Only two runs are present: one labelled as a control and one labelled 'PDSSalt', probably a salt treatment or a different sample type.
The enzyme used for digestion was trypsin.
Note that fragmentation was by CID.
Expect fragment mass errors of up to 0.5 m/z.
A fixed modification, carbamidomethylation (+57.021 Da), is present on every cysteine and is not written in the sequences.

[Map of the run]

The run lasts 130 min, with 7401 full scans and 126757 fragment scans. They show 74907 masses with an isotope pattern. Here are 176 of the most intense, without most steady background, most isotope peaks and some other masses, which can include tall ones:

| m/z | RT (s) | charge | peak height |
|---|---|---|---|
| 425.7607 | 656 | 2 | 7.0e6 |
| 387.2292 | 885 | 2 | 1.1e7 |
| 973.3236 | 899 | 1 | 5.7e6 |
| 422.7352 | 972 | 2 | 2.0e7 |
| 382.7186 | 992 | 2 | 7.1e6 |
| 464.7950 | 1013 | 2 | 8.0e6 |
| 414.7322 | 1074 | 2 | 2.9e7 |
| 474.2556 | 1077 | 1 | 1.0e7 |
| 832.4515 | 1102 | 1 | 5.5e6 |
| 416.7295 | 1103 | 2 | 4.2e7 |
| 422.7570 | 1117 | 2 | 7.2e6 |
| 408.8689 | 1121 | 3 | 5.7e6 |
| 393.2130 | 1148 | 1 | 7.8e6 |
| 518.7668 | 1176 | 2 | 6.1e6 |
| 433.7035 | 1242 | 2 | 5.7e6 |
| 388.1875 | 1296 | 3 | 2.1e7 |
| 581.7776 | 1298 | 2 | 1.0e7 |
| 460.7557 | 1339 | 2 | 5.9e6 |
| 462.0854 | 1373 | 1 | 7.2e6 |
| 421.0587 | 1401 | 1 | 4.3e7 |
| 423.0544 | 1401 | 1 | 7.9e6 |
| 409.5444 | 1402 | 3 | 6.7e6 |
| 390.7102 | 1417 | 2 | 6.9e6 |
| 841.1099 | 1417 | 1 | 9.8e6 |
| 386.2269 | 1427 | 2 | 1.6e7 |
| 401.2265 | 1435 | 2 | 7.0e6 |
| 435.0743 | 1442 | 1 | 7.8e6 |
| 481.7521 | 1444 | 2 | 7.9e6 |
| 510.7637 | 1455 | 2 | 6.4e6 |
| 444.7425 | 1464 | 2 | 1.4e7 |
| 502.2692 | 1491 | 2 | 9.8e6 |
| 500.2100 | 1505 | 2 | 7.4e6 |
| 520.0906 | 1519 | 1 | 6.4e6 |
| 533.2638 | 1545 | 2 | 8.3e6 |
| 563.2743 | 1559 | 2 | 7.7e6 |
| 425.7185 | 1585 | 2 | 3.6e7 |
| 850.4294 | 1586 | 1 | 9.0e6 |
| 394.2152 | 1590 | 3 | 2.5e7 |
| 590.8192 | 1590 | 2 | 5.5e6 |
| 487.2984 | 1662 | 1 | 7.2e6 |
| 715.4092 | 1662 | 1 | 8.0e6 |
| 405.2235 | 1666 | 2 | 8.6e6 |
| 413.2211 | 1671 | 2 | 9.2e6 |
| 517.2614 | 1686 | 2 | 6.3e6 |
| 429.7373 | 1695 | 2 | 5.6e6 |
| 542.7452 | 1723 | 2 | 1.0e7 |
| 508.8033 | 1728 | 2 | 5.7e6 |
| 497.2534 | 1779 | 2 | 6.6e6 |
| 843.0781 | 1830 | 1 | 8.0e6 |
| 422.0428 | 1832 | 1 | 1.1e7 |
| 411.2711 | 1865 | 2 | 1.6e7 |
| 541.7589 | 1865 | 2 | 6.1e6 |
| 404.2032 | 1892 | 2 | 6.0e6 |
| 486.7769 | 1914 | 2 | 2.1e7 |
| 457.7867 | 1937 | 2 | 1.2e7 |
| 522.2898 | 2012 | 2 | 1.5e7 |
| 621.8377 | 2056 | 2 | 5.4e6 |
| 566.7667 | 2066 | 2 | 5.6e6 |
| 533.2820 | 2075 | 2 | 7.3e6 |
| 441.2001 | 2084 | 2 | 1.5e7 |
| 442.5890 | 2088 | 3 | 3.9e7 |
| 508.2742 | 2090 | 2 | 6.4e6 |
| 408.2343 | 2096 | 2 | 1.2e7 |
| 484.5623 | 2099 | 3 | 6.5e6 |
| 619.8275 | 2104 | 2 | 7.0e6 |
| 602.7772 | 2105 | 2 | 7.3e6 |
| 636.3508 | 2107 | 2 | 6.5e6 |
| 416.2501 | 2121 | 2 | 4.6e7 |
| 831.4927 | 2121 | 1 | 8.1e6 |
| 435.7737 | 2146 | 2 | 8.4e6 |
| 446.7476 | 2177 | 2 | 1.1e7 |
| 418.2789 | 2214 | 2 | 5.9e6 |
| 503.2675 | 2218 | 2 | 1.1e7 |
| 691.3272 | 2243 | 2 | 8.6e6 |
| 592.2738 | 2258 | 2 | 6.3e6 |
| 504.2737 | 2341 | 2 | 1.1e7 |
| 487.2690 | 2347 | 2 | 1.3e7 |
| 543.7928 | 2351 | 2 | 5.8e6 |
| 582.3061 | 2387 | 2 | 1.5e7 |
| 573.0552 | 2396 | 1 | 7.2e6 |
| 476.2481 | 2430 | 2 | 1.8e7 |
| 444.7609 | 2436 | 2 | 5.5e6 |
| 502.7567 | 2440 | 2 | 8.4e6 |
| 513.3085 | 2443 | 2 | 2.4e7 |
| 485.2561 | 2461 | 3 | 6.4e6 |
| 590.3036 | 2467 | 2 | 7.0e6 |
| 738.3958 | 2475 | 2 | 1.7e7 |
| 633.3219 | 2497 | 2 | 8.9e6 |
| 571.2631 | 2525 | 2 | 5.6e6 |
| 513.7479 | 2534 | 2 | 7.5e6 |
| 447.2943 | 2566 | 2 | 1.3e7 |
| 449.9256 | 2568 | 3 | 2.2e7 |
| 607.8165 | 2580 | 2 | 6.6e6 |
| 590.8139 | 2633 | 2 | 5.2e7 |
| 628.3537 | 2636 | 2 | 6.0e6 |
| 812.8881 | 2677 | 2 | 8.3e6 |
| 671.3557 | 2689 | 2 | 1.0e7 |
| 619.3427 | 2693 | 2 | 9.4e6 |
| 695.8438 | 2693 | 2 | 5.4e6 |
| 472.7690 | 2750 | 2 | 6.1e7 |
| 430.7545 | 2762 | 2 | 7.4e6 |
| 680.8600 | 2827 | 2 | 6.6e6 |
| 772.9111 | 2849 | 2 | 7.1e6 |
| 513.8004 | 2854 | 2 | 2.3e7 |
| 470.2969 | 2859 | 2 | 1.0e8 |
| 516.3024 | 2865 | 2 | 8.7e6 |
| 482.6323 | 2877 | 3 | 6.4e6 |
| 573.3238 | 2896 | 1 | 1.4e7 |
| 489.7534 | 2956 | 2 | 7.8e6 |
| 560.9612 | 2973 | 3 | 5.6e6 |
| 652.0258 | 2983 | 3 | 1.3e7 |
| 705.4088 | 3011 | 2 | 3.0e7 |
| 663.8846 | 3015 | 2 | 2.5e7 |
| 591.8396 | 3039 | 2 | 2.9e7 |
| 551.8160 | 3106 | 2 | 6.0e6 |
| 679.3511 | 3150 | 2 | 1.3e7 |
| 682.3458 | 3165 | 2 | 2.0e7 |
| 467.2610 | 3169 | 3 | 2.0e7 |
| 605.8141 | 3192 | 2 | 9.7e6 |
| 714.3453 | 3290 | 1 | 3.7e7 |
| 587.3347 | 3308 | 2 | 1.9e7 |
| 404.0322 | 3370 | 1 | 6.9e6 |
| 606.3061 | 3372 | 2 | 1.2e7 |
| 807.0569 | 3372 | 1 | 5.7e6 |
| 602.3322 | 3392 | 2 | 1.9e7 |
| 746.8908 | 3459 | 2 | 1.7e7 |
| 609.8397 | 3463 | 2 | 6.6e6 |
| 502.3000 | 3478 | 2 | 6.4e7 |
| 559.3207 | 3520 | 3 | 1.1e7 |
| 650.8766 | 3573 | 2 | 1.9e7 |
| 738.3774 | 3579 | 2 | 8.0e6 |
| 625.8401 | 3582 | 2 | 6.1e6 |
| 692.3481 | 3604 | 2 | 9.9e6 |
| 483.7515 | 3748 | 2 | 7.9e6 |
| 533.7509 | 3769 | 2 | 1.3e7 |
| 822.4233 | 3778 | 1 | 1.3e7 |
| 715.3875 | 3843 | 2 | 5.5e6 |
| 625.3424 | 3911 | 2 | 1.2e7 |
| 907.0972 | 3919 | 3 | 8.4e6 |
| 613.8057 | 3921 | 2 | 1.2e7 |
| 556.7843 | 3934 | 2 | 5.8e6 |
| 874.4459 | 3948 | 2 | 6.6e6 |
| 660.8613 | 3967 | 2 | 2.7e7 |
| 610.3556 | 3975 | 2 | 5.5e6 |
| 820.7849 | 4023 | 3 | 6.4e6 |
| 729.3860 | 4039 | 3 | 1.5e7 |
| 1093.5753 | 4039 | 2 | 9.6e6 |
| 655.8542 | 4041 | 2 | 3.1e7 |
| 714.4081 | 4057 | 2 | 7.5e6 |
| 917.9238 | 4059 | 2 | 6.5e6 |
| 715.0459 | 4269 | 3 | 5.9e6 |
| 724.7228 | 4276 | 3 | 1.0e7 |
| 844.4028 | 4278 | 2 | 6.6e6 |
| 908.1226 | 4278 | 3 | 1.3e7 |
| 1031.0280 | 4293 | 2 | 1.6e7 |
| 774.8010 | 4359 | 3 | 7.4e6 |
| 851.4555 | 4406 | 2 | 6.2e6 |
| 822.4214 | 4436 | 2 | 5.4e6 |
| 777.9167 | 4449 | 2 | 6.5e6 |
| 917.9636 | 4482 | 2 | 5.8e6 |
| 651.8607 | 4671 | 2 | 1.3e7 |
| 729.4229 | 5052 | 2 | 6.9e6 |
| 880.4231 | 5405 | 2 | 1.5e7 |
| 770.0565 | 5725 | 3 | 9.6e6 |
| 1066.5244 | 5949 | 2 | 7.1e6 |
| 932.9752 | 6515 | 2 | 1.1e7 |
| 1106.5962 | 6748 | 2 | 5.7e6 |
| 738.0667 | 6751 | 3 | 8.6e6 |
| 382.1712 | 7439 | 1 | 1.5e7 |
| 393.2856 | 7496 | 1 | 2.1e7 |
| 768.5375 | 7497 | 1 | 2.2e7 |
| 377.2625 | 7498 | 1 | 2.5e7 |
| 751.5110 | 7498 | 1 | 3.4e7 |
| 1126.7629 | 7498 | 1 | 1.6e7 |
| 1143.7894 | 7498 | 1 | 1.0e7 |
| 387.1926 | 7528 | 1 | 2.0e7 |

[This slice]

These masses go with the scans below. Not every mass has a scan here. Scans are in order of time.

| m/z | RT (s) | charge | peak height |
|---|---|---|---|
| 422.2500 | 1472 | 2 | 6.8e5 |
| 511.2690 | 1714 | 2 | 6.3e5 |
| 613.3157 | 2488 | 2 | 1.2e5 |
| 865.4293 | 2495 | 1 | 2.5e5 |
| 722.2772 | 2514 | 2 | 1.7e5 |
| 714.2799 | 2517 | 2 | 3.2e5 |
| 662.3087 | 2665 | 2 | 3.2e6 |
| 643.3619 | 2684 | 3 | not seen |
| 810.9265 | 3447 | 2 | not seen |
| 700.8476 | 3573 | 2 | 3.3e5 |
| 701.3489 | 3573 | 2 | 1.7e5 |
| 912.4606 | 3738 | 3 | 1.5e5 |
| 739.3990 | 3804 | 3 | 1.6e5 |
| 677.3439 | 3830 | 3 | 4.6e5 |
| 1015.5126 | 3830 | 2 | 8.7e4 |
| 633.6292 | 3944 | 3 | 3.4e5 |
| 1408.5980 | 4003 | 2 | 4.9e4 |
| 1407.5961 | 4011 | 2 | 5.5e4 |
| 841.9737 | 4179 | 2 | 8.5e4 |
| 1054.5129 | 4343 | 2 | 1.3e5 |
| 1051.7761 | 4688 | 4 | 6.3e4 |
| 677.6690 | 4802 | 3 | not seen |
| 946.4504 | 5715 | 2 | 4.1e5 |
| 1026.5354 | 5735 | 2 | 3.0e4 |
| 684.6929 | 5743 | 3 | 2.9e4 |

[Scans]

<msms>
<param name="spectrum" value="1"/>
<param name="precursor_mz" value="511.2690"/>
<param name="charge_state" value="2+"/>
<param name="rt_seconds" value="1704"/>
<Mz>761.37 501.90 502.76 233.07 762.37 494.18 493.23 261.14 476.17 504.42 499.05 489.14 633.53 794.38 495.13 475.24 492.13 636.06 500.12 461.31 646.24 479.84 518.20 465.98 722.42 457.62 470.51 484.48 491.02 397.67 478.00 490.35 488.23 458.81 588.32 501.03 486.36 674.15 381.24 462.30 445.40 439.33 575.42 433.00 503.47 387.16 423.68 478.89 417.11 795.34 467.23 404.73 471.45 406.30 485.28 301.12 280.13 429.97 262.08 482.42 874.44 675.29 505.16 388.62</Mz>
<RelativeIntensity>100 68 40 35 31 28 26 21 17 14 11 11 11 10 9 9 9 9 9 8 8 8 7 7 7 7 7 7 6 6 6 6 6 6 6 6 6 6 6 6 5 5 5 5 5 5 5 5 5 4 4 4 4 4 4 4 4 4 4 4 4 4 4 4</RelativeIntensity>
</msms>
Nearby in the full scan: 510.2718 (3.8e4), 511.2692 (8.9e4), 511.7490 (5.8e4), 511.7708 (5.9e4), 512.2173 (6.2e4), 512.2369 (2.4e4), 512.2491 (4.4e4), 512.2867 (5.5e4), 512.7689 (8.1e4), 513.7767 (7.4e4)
Assignments: a2 at 233.07; b2 at 261.14; y4 at 461.31; parent-H2O(2+) at 501.90; y5 at 518.20; y6 at 646.24; y7 at 761.37; y8 at 874.44
Peptide: FIDQGSNLK
Confidence: probable

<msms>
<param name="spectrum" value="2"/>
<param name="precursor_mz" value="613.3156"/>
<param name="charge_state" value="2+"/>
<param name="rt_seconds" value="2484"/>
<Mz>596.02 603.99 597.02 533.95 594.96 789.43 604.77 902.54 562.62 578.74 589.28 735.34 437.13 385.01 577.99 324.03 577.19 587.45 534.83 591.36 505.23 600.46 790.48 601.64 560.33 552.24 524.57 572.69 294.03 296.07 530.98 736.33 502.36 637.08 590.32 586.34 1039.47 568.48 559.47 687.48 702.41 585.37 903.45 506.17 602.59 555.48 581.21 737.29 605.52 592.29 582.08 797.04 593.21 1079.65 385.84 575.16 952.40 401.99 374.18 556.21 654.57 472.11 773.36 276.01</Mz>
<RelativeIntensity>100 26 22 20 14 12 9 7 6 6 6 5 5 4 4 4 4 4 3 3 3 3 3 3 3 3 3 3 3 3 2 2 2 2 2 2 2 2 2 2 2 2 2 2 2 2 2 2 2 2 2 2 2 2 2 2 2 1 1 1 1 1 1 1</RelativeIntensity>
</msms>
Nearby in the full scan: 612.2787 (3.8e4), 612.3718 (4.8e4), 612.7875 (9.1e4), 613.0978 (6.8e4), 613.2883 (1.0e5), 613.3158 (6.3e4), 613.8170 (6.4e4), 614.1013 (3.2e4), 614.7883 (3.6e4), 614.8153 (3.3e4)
Assignments: a2 at 296.07; b2 at 324.03; y3 at 374.18; b3 at 437.13; y4 at 502.36; y5 at 589.28; y5+i at 590.32; parent-H2O(2+) at 603.99; y6 at 702.41; y7 at 789.43; y7+i at 790.48; y8 at 902.54; y8+i at 903.45
Peptide: CYISLSQQVK
Confidence: confident

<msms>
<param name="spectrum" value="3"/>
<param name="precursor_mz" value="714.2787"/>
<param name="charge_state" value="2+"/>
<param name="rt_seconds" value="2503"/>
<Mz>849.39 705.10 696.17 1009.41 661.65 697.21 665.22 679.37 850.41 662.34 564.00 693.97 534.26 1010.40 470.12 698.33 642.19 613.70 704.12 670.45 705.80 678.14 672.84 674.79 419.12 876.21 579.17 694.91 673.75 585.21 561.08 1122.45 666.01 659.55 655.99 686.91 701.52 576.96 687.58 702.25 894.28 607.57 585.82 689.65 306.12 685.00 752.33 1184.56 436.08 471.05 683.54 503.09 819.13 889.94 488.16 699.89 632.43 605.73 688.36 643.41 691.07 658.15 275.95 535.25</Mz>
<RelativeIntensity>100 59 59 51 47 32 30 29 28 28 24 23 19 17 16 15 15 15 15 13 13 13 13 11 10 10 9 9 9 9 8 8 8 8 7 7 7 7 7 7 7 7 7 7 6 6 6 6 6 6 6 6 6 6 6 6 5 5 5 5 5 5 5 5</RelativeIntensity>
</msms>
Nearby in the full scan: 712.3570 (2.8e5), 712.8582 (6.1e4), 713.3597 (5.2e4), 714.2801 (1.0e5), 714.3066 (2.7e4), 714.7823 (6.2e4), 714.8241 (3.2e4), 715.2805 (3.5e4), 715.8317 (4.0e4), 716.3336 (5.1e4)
Assignments: y2 at 306.12; b5 at 419.12; y4 at 534.26; y4+i at 535.25; b6-H2O at 561.08; b6 at 579.17; y9(2+) at 585.21; y10(2+) at 613.70; y11(2+) at 642.19; b7-H2O at 658.15; y5 at 665.22; parent-H2O(2+) at 705.10; y6 at 752.33; y7 at 849.39; y7+i at 850.41; b9-H2O at 876.21; b9 at 894.28; y8 at 1009.41; y8+i at 1010.40; b11 at 1122.45
Peptide: SGGGCCPSMDLMR
Confidence: confident

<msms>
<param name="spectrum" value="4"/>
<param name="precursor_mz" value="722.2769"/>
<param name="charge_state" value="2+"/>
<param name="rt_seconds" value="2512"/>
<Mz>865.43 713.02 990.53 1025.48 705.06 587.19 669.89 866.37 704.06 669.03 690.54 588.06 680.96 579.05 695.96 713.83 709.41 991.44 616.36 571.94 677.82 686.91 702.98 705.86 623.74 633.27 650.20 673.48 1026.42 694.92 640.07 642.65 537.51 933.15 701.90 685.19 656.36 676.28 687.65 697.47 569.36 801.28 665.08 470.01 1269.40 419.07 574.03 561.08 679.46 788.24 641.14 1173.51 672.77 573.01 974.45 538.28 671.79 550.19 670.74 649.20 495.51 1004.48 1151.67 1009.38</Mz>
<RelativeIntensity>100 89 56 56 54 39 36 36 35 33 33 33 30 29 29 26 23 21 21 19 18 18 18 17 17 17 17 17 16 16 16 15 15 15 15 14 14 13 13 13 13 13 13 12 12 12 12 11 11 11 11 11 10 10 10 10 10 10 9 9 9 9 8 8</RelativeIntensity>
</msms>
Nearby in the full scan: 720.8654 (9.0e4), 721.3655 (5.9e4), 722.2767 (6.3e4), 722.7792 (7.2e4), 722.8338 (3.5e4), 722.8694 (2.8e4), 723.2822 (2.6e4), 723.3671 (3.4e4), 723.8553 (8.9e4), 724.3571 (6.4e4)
Compared with scan 3, the neutral mass is about 16.00 Da heavier. Shared peaks include scan 3's b5 and b6. Shifted by that mass, divided by the ion's charge: scan 3's y4 to 550.19, y7 to 865.43, y8 to 1025.48, y11(2+) to 650.20.
Assignments: b5 at 419.07; y4 at 550.19; b6-H2O at 561.08; b6 at 579.05; y11(2+) at 650.20; b7 at 676.28; parent-H2O(2+) at 713.02; y7 at 865.43; y7+i at 866.37; b10 at 1009.38; y8 at 1025.48; y8+i at 1026.42; b12 at 1269.40
Peptide: SGGGCCPSMDLM[Oxidation]R
Confidence: confident

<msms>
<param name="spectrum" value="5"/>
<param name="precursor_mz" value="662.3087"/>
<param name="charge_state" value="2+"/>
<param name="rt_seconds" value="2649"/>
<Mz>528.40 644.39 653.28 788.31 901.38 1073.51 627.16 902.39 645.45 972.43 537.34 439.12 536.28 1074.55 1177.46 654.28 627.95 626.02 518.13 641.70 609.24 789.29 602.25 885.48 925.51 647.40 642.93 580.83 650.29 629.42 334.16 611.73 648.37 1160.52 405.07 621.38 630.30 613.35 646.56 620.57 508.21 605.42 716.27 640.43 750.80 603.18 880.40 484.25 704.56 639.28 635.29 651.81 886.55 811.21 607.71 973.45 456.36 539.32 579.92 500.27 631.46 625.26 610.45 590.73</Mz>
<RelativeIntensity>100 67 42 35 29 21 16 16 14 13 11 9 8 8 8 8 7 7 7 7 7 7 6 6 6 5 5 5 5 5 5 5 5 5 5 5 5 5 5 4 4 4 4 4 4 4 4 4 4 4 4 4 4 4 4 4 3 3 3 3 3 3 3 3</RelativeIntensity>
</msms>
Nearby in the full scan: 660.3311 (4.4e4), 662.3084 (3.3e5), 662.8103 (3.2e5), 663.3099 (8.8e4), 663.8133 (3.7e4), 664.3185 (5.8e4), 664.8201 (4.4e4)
Assignments: b3-H2O at 334.16; b4-H2O at 405.07; y3 at 439.12; a5 at 508.21; b5-H2O at 518.13; y9-H2O(2+) at 528.40; b5 at 536.28; y9(2+) at 537.34; y4 at 602.25; parent-H2O(2+) at 653.28; y6 at 788.31; y6+i at 789.29; b8 at 885.48; b8+i at 886.55; y7 at 901.38; y7+i at 902.39; y8 at 972.43; y8+i at 973.45; y9 at 1073.51; y9+i at 1074.55; y10 at 1160.52; b10 at 1177.46
Peptide: YSTALEGYYEK
Confidence: confident

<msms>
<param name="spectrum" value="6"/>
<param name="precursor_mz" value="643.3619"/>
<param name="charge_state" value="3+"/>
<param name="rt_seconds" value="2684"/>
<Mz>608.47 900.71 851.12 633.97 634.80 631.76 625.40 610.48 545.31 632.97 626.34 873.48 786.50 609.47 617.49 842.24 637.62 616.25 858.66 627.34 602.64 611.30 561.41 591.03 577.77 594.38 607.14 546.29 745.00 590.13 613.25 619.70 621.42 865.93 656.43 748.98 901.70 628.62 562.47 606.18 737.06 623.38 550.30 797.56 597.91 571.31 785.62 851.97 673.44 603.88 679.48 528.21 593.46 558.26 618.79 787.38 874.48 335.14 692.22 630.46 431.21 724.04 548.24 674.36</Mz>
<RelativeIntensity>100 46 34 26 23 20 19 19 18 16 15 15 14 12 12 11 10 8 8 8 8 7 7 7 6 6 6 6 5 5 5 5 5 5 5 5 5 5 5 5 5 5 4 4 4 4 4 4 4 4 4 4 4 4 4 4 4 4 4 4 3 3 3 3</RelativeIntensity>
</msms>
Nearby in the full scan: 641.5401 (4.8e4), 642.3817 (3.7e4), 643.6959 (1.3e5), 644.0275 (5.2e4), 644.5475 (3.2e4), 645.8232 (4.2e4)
Assignments: y3 at 335.14; y5 at 545.31; y5+i at 546.29; b5 at 571.31; parent-H2O(3+) at 637.62; y6 at 673.44; y7 or y14(2+) at 786.50; y15(2+) at 851.12; y8 at 873.48; y8+i at 874.48; y16(2+) at 900.71
Peptide: KVEVDKDLQSLQPLSTK
Confidence: confident

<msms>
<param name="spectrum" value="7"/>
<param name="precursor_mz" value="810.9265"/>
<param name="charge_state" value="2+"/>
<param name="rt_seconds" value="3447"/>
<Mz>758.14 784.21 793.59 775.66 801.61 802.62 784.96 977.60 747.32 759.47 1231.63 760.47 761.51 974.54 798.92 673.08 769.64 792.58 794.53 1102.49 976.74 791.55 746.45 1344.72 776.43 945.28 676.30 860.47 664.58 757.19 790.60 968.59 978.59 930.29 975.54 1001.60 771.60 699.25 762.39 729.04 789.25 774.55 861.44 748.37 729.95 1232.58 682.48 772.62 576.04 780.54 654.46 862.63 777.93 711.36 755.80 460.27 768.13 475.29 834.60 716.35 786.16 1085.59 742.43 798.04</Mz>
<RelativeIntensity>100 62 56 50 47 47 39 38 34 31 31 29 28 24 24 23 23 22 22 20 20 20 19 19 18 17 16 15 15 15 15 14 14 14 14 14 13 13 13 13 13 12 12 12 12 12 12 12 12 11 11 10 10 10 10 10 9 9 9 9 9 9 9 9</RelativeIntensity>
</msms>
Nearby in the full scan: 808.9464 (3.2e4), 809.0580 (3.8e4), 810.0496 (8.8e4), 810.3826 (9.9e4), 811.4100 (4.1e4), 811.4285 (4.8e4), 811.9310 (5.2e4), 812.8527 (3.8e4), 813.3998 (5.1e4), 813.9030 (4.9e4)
Assignments: y4 at 460.27; y12(2+) at 673.08; y6 at 676.30; y7 at 747.32; y7+i at 748.37; parent-H2O(2+) at 801.61; y8 at 860.47; y9 at 974.54; y9+i at 975.54; y10-NH3 at 1085.59; y10 at 1102.49; y11 at 1231.63; y12 at 1344.72
Peptide: YIIEQNLASEAELK
Confidence: confident

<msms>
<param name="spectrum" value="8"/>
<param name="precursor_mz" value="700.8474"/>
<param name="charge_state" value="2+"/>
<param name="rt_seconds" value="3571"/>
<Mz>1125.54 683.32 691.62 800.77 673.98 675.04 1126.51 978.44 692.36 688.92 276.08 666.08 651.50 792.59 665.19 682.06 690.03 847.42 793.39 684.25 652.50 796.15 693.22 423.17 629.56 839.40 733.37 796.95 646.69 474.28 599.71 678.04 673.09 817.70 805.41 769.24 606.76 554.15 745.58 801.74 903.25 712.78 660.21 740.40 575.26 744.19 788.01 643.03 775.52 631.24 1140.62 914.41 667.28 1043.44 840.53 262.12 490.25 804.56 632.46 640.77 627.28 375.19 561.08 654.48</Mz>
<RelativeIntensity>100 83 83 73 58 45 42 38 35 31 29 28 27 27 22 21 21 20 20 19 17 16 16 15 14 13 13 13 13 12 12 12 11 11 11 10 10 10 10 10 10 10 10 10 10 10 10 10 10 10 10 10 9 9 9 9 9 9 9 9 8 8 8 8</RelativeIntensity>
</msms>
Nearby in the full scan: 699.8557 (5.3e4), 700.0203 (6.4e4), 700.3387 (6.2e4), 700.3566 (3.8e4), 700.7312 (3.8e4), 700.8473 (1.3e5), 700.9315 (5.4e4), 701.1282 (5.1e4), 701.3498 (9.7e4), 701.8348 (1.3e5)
Assignments: y2 at 262.12; b2 at 276.08; y3 at 375.19; b3 at 423.17; y4 at 474.28; b4 at 554.15; y5 at 575.26; y11(2+) at 627.28; parent-H2O(2+) at 691.62; y7 at 733.37; y8 at 847.42; y9 at 978.44; y10 at 1125.54; y10+i at 1126.51
Peptide: FQFMNSATVLDK
Confidence: confident

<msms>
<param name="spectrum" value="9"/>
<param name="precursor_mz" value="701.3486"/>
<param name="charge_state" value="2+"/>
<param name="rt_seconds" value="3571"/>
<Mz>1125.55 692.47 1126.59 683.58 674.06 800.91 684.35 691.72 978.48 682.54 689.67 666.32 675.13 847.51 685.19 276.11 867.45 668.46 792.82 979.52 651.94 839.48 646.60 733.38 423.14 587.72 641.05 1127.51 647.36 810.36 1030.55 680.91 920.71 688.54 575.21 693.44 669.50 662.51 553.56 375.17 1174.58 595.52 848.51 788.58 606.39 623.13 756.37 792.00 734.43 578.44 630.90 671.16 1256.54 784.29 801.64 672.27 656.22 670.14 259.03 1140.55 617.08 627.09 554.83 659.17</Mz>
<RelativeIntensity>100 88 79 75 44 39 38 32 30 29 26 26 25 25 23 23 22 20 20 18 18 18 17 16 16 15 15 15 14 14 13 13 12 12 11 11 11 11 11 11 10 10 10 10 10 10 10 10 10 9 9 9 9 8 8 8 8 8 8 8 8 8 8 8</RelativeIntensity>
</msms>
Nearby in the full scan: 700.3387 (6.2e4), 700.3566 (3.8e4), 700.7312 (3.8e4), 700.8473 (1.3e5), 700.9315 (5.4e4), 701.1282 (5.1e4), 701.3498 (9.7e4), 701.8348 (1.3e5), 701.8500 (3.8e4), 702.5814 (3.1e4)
Assignments: b2-NH3 at 259.03; b2 at 276.11; y3 at 375.17; b3 at 423.14; y5 at 575.21; y11(2+) at 627.09; parent-H2O(2+) at 691.72; y7 at 733.38; y7+i at 734.43; y8 at 847.51; y8+i at 848.51; y9 at 978.48; y9+i at 979.52; y10 at 1125.55; y10+i at 1126.59
Peptide: FQFMNSATVLDK selected as M+1
Confidence: confident

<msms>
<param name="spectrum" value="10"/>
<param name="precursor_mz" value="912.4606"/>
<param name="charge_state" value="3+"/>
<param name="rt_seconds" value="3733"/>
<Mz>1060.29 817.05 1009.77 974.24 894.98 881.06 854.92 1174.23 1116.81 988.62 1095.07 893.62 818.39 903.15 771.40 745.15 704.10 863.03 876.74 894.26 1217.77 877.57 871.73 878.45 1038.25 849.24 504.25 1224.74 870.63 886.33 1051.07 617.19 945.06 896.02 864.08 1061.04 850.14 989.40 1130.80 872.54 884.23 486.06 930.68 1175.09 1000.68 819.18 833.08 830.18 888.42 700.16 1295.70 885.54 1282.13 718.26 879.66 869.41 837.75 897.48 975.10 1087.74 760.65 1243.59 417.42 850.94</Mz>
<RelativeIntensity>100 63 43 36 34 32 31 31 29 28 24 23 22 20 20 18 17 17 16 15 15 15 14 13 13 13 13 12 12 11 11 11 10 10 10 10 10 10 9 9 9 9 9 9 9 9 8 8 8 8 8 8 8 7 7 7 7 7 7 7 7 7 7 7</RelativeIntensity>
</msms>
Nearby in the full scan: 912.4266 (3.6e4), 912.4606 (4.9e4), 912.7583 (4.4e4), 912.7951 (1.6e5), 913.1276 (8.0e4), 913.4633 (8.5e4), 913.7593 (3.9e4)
Assignments: y7(2+) at 417.42; b4 at 504.25; b5 at 617.19; b6-H2O at 700.16; y12(2+) at 704.10; b6 at 718.26; b7-H2O at 771.40; y14(2+) or y22(3+) at 817.05; b22(3+) at 830.18; y23(3+) at 854.92; y15(2+) at 881.06; b16-H2O(2+) at 885.54; y16(2+) at 930.68; y17(2+) at 974.24; y18(2+) at 1009.77; y19(2+) at 1060.29; y20(2+) at 1116.81; y21(2+) at 1174.23; y22(2+) at 1224.74; y11 at 1243.59; y23(2+) at 1282.13
Peptide: [Acetyl]-MNTDITASVKPEYPVVDRNPAFTK
Confidence: confident

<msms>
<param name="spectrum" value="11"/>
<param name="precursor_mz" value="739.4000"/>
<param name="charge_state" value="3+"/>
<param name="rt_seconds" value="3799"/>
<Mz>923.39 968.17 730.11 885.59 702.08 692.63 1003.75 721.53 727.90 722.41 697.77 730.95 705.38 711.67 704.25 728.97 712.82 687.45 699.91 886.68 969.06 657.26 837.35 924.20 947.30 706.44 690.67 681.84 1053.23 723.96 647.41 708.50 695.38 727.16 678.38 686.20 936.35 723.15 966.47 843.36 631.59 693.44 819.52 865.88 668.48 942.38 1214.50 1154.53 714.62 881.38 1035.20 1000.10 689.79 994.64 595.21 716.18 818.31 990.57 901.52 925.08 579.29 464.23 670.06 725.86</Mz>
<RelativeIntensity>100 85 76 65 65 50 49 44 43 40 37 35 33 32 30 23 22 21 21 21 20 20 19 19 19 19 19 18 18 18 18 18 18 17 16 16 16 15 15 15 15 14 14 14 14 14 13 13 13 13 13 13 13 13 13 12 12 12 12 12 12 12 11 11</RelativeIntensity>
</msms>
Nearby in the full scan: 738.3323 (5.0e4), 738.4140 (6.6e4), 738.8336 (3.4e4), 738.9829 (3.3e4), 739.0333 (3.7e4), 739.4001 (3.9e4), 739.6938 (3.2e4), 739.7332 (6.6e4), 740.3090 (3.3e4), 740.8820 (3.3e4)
Assignments: y5 at 595.21; b7-H2O at 687.45; b13(2+) at 690.67; y12(2+) at 699.91; y19(3+) at 702.08; b7 at 705.38; b7+i at 706.44; y6 at 708.50; y7 at 837.35; y8 at 966.47; y17(2+) at 968.17; b18(2+) at 1000.10; y18(2+) at 1003.75; y10 at 1154.53
Peptide: LPAPTKPLPFTSEELEFTAK
Confidence: confident

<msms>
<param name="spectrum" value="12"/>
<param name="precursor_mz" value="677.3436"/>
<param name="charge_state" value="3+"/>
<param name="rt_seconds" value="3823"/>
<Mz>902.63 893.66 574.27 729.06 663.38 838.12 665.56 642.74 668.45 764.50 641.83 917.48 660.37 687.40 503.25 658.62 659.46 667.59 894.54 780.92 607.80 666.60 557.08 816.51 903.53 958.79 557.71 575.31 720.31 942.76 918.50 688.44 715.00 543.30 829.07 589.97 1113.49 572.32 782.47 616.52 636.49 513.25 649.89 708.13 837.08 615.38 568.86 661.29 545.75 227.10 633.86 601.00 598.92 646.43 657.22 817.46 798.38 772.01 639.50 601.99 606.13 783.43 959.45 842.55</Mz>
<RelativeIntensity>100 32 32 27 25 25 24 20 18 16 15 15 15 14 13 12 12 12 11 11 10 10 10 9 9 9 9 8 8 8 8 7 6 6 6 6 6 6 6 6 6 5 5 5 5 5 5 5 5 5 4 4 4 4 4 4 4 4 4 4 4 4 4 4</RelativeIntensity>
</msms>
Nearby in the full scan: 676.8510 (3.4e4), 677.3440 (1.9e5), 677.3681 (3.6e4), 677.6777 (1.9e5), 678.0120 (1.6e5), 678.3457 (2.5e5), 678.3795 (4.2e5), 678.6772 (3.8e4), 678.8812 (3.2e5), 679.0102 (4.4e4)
Assignments: b2 at 227.10; y4 at 503.25; b9(2+) at 557.71; y5 at 574.27; y5+i at 575.31; b10(2+) or y10-H2O(2+) at 607.80; b11-H2O(2+) at 663.38; y6 at 687.40; y6+i at 688.44; b12-NH3(2+) or b12-H2O(2+) at 720.31; b12(2+) at 729.06; b13(2+) at 764.50; y13(2+) at 780.92; y7 at 816.51; y7+i at 817.46; y14(2+) at 838.12; y15-H2O(2+) at 893.66; y15(2+) at 902.63; y8 at 917.48; y8+i at 918.50; y16(2+) at 958.79; b9 at 1113.49
Peptide: LLENGDRWETEIAENLK
Confidence: confident

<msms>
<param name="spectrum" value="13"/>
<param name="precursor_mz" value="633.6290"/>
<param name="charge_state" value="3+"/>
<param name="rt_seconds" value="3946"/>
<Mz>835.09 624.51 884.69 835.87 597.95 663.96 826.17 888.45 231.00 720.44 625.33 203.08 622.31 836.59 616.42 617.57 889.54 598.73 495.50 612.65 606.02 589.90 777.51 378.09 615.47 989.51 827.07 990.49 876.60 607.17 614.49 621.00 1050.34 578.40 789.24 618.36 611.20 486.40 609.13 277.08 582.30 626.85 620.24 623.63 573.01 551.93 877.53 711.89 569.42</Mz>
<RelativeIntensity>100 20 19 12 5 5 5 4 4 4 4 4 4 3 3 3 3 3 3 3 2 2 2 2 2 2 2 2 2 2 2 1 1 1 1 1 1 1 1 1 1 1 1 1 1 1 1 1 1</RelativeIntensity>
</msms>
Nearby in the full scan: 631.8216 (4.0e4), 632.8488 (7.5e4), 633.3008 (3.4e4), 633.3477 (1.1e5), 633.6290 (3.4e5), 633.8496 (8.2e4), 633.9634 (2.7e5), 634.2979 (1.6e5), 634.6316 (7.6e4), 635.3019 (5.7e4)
Assignments: a2 at 203.08; b2 at 231.00; y11(2+) at 663.96; y12(2+) at 720.44; y13(2+) at 777.51; y14(2+) at 835.09; y15(2+) at 884.69
Peptide: MVN[Deamidated]NIYLNFDAFHGDK
Confidence: likely
Alternative assignments: MVNN[Deamidated]IYLNFDAFHGDK (unlikely)

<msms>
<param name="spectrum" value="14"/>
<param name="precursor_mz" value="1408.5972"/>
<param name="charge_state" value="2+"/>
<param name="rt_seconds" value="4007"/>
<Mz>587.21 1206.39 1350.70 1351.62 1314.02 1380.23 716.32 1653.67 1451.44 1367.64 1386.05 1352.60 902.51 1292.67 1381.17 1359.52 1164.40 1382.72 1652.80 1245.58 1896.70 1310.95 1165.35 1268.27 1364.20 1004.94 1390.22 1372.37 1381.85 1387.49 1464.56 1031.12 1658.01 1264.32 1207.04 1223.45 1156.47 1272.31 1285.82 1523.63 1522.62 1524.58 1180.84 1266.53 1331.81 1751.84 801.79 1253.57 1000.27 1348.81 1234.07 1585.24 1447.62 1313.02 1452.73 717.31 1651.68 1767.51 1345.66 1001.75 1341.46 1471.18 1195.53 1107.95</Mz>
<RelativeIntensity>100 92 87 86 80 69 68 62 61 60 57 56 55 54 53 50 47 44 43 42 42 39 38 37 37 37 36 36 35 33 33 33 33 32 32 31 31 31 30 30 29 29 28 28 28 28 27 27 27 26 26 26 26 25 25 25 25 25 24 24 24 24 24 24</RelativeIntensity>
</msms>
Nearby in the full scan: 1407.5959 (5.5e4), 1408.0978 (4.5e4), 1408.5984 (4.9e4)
Assignments: y5 at 587.21; y6 at 716.32; y6+i at 717.31; y8 at 902.51; y20(2+) at 1107.95; y10 at 1164.40; y10+i at 1165.35; b11 at 1292.67; b12-H2O at 1345.66; y12 at 1350.70; y12+i at 1351.62; b13-NH3 at 1447.62; y13 at 1451.44; b13 at 1464.56; y14 at 1522.62; y14+i at 1523.63; y15 at 1651.68
Peptide: DLDQEYEGNVEATGEDFSVEPADER selected as M+2
Confidence: probable

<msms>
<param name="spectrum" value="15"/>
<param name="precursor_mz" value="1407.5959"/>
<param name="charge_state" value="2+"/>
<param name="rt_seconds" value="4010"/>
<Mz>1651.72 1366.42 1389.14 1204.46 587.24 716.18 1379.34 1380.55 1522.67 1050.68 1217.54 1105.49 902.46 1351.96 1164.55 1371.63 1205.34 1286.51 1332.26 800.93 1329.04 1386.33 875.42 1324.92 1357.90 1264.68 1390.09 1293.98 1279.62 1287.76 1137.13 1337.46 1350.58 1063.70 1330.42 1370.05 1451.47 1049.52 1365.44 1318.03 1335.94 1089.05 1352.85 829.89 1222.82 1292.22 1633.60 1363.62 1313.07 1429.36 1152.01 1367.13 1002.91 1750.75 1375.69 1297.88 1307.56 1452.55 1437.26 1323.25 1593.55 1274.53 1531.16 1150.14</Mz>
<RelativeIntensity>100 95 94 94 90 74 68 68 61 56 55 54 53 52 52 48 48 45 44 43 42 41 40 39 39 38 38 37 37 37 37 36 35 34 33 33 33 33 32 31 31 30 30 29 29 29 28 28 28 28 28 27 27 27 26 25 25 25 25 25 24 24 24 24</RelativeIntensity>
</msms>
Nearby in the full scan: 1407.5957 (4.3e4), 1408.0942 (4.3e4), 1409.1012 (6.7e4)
Assignments: y5 at 587.24; y6 at 716.18; y8 at 902.46; y9 at 1049.52; y10 at 1164.55; b11-H2O at 1274.53; y12 at 1350.58; b12 at 1363.62; y13 at 1451.47; y13+i at 1452.55; y14 at 1522.67; b15-NH3 at 1633.60; y15 at 1651.72; y16 at 1750.75
Peptide: DLDQEYEGNVEATGEDFSVEPADER
Confidence: probable

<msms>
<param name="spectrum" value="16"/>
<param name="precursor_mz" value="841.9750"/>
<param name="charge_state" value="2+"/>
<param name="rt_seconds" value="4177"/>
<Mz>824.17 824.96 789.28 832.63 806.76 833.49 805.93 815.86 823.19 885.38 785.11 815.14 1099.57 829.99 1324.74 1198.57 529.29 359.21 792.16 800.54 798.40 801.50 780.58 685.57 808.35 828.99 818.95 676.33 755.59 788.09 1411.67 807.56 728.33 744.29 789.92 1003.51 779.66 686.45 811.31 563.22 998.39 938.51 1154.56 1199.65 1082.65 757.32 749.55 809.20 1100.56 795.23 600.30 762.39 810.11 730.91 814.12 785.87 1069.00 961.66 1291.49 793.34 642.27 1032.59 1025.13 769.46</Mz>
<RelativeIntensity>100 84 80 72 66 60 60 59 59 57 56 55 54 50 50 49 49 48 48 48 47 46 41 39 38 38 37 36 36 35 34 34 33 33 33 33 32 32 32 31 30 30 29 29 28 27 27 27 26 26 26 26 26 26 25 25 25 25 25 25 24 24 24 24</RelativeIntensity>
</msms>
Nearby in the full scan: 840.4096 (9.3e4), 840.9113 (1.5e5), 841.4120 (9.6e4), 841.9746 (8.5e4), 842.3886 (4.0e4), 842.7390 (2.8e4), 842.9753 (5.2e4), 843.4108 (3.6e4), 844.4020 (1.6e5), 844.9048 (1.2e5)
Assignments: y3 at 359.21; y5 at 529.29; y11(2+) at 600.30; y6 at 642.27; y14(2+) at 728.33; y7 at 757.32; b9 at 798.40; y8 at 885.38; y9 at 998.39; y10-NH3 at 1082.65; y10 at 1099.57; y10+i at 1100.56; b12 at 1154.56; y11 at 1198.57; y11+i at 1199.65; b14 at 1324.74; b15 at 1411.67
Peptide: GLGSAVVTIQDIGLSPR
Confidence: confident

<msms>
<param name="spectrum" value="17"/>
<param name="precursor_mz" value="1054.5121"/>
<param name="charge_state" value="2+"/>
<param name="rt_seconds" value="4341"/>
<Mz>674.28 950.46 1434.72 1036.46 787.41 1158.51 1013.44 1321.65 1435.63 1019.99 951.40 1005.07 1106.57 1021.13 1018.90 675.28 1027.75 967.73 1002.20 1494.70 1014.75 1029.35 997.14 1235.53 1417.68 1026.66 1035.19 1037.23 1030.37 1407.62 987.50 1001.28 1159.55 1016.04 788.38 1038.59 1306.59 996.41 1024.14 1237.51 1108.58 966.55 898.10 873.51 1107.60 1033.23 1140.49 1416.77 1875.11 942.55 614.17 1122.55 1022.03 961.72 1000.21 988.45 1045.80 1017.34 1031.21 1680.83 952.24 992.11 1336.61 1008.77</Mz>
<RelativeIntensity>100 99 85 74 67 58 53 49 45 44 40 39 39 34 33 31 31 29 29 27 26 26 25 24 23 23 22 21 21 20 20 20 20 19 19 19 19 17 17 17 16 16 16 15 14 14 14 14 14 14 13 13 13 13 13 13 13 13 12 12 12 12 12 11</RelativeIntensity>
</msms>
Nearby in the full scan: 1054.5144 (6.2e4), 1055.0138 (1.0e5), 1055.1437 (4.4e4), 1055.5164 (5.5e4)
Assignments: b5 at 614.17; y6 at 674.28; y6+i at 675.28; y7 at 787.41; y7+i at 788.38; b8 at 873.51; y8 at 950.46; y8+i at 951.40; y18(2+) at 1018.90; parent-H2O(2+) at 1045.80; y10 at 1106.57; y10+i at 1107.60; b11-H2O at 1140.49; b11 at 1158.51; b11+i at 1159.55; y11 at 1235.53; y12 at 1306.59; b12 at 1321.65; y13 at 1407.62; b13-NH3 at 1417.68; b13 at 1434.72; b13+i at 1435.63; y14 at 1494.70; y15 at 1680.83
Peptide: AENIWSTAEGVYLPVDESK
Confidence: confident

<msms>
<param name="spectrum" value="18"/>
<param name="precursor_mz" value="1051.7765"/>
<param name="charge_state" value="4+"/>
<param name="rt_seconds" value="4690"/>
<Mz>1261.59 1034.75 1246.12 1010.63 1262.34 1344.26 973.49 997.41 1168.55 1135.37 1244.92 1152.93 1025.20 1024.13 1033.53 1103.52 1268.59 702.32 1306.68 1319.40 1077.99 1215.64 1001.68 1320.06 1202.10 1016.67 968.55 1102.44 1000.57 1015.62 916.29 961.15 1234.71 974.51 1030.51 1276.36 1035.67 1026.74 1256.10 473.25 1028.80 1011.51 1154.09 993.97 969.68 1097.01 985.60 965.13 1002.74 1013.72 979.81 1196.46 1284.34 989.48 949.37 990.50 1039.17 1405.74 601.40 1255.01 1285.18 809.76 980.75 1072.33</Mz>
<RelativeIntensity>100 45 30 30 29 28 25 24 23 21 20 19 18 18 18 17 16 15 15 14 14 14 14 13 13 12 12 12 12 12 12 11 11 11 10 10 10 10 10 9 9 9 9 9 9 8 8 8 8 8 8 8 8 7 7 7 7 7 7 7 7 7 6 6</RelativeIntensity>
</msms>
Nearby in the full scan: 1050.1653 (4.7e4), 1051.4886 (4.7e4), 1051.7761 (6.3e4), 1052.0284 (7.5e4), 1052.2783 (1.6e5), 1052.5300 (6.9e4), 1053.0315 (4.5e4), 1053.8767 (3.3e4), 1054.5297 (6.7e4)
Assignments: y4 at 473.25; y5 at 601.40; y6 at 702.32; y27(3+) at 961.15; y9 at 973.49; b18(2+) at 989.48; b28(3+) at 997.41; y19(2+) at 1000.57; b29(3+) at 1034.75; b19(2+) at 1039.17; b31(3+) at 1097.01; y10 at 1102.44; b20(2+) at 1103.52; b32(3+) at 1135.37; b33(3+) at 1168.55; b34(3+) at 1202.10; y11 at 1215.64; b35(3+) at 1244.92; y35(3+) at 1261.59; b36(3+) at 1268.59; b12-H2O or b37(3+) at 1306.68; b38(3+) at 1344.26
Peptide: FGFAPLDPFFQGHQASTEVKPAFGGQQVLEGDVTQANLR
Confidence: confident

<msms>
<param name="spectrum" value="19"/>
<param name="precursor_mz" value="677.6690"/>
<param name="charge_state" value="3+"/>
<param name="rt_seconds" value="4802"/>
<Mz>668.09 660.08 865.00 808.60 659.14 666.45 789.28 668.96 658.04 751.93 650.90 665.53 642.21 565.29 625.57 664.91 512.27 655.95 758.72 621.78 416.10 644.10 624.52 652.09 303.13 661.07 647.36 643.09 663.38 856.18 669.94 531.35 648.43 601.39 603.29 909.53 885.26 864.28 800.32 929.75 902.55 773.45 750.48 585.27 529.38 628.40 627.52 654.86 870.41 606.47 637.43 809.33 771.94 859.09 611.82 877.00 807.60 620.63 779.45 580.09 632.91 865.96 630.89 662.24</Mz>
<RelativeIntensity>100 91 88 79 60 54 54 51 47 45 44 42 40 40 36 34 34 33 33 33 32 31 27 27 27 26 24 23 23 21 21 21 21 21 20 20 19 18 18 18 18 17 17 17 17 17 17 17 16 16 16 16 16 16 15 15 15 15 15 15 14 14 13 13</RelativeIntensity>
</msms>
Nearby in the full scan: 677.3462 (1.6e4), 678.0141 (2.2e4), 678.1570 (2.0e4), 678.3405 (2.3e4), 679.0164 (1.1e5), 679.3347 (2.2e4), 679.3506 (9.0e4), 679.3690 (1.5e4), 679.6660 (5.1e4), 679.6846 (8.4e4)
Assignments: y2 at 303.13; y3 at 416.10; b12(2+) at 565.29; b13(2+) at 621.78; y5 at 658.04; b15(2+) at 751.93; y13(2+) at 758.72; y6 at 789.28; b16(2+) at 808.60; b9 at 856.18; y15(2+) at 859.09; b17(2+) at 865.00; y7 at 902.55; y17(2+) at 929.75
Peptide: TAAASNPDQMAALMEILQR
Confidence: confident

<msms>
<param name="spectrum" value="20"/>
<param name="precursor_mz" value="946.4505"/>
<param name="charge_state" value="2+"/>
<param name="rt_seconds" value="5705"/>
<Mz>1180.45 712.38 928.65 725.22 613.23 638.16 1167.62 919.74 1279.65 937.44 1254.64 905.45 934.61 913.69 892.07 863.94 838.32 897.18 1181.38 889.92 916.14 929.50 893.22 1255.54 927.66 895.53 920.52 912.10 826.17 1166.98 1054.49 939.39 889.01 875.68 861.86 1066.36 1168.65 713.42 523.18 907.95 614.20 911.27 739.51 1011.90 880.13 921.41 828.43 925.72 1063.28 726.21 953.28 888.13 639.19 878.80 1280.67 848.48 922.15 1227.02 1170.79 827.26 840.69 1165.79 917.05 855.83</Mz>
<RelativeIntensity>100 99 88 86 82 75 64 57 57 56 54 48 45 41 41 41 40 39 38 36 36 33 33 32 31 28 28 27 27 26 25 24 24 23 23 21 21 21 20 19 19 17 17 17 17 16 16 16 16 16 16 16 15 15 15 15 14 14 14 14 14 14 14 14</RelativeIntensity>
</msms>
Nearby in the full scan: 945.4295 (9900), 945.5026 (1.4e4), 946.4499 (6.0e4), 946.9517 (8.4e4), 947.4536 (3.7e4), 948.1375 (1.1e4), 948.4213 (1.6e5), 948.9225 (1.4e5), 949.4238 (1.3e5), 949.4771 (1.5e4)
Assignments: y4 at 523.18; b6 at 613.23; b6+i at 614.20; y5 at 638.16; y5+i at 639.19; b7 at 712.38; b7+i at 713.42; y6 at 725.22; y6+i at 726.21; y7 at 838.32; y16(2+) at 889.92; parent-H2O(2+) at 937.44; b9 at 939.39; y8 at 953.28; b10 at 1054.49; y9 at 1066.36; b11 at 1167.62; b11+i at 1168.65; y10 at 1180.45; y10+i at 1181.38; b12 at 1254.64; b12+i at 1255.54; y11 at 1279.65; y11+i at 1280.67
Peptide: [Acetyl]-ASLADLVNLDLSDCTDK
Confidence: confident

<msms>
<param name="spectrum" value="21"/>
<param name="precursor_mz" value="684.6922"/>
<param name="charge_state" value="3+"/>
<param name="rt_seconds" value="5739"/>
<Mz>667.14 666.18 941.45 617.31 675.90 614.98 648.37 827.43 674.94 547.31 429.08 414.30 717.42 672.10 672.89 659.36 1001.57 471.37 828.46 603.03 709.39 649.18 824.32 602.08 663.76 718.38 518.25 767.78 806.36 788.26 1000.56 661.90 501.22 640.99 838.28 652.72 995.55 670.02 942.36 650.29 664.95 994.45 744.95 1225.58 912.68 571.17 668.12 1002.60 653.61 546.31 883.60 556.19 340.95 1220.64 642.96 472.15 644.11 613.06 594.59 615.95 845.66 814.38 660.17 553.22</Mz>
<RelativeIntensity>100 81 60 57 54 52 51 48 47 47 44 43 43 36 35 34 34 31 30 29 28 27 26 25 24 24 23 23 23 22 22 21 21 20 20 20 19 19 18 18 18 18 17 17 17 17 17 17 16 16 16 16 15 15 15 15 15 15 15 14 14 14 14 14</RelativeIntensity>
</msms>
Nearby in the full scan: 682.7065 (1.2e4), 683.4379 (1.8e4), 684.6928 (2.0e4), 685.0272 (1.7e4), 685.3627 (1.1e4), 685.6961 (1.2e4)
Assignments: y7(2+) at 414.30; y8(2+) at 471.37; y4-NH3 at 501.22; y4 at 518.25; b5-H2O at 546.31; b10-H2O(2+) at 547.31; b10(2+) at 556.19; y10(2+) at 571.17; y11(2+) at 614.98; y5 at 617.31; b6-H2O at 659.36; b6-H2O+i at 660.17; b12(2+) at 661.90; b13-H2O(2+) at 709.39; y13(2+) at 744.95; b14(2+) at 767.78; y14(2+) at 788.26; b7-H2O at 806.36; b7 at 824.32; y7 at 827.43; y7+i at 828.46; y16(2+) at 912.68; y8 at 941.45; y8+i at 942.36; b9-H2O at 994.45; b11 at 1225.58
Peptide: IDFTSIFSTVNPIVEDVR
Confidence: confident

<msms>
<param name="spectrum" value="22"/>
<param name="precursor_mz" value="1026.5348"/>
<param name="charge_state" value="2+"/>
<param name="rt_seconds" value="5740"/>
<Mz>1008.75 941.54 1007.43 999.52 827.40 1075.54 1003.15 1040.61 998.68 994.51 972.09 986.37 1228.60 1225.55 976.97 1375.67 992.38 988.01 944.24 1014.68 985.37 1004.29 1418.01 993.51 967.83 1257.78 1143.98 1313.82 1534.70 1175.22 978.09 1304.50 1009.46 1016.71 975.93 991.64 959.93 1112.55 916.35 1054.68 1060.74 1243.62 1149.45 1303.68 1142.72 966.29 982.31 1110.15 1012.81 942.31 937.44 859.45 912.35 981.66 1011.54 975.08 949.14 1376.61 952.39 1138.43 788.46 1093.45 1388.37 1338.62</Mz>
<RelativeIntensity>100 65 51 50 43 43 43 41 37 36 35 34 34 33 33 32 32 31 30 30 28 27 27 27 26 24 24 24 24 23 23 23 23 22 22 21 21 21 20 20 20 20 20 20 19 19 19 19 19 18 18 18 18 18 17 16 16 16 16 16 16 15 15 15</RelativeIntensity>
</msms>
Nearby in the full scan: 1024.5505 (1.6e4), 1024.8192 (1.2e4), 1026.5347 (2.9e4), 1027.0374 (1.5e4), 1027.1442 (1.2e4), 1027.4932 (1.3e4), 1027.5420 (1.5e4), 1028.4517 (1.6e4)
The same neutral mass as scan 21, in a different charge state and at about the same time. The peaks in common include that scan's b11, y7, y8 and y14(2+).
Assignments: y14(2+) at 788.46; y7 at 827.40; y8 at 941.54; y9 at 1040.61; b10-H2O at 1093.45; b11 at 1225.55; y11 at 1228.60; y12 at 1375.67; y12+i at 1376.61; b14 at 1534.70
Peptide: IDFTSIFSTVNPIVEDVR
Confidence: probable

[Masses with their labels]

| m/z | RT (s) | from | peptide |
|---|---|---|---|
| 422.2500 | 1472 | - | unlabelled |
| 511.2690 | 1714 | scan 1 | FIDQGSNLK |
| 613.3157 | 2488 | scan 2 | CYISLSQQVK |
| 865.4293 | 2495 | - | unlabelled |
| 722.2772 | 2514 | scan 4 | SGGGCCPSMDLM[Oxidation]R |
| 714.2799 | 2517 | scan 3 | SGGGCCPSMDLMR |
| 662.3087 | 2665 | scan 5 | YSTALEGYYEK |
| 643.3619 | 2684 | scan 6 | KVEVDKDLQSLQPLSTK |
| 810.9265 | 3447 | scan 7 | YIIEQNLASEAELK |
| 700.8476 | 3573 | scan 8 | FQFMNSATVLDK |
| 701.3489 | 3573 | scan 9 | FQFMNSATVLDK selected as M+1 |
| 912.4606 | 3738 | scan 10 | [Acetyl]-MNTDITASVKPEYPVVDRNPAFTK |
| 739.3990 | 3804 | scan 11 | LPAPTKPLPFTSEELEFTAK |
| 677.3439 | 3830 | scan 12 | LLENGDRWETEIAENLK |
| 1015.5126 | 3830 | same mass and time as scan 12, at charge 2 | LLENGDRWETEIAENLK |
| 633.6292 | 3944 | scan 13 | MVN[Deamidated]NIYLNFDAFHGDK (site uncertain) |
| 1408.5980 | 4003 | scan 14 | DLDQEYEGNVEATGEDFSVEPADER selected as M+2 |
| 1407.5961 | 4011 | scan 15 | DLDQEYEGNVEATGEDFSVEPADER |
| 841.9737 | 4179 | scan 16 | GLGSAVVTIQDIGLSPR |
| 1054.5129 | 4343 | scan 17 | AENIWSTAEGVYLPVDESK |
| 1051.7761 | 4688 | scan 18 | FGFAPLDPFFQGHQASTEVKPAFGGQQVLEGDVTQANLR |
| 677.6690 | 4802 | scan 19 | TAAASNPDQMAALMEILQR |
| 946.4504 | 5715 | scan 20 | [Acetyl]-ASLADLVNLDLSDCTDK |
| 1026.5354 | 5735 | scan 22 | IDFTSIFSTVNPIVEDVR |
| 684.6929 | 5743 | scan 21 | IDFTSIFSTVNPIVEDVR |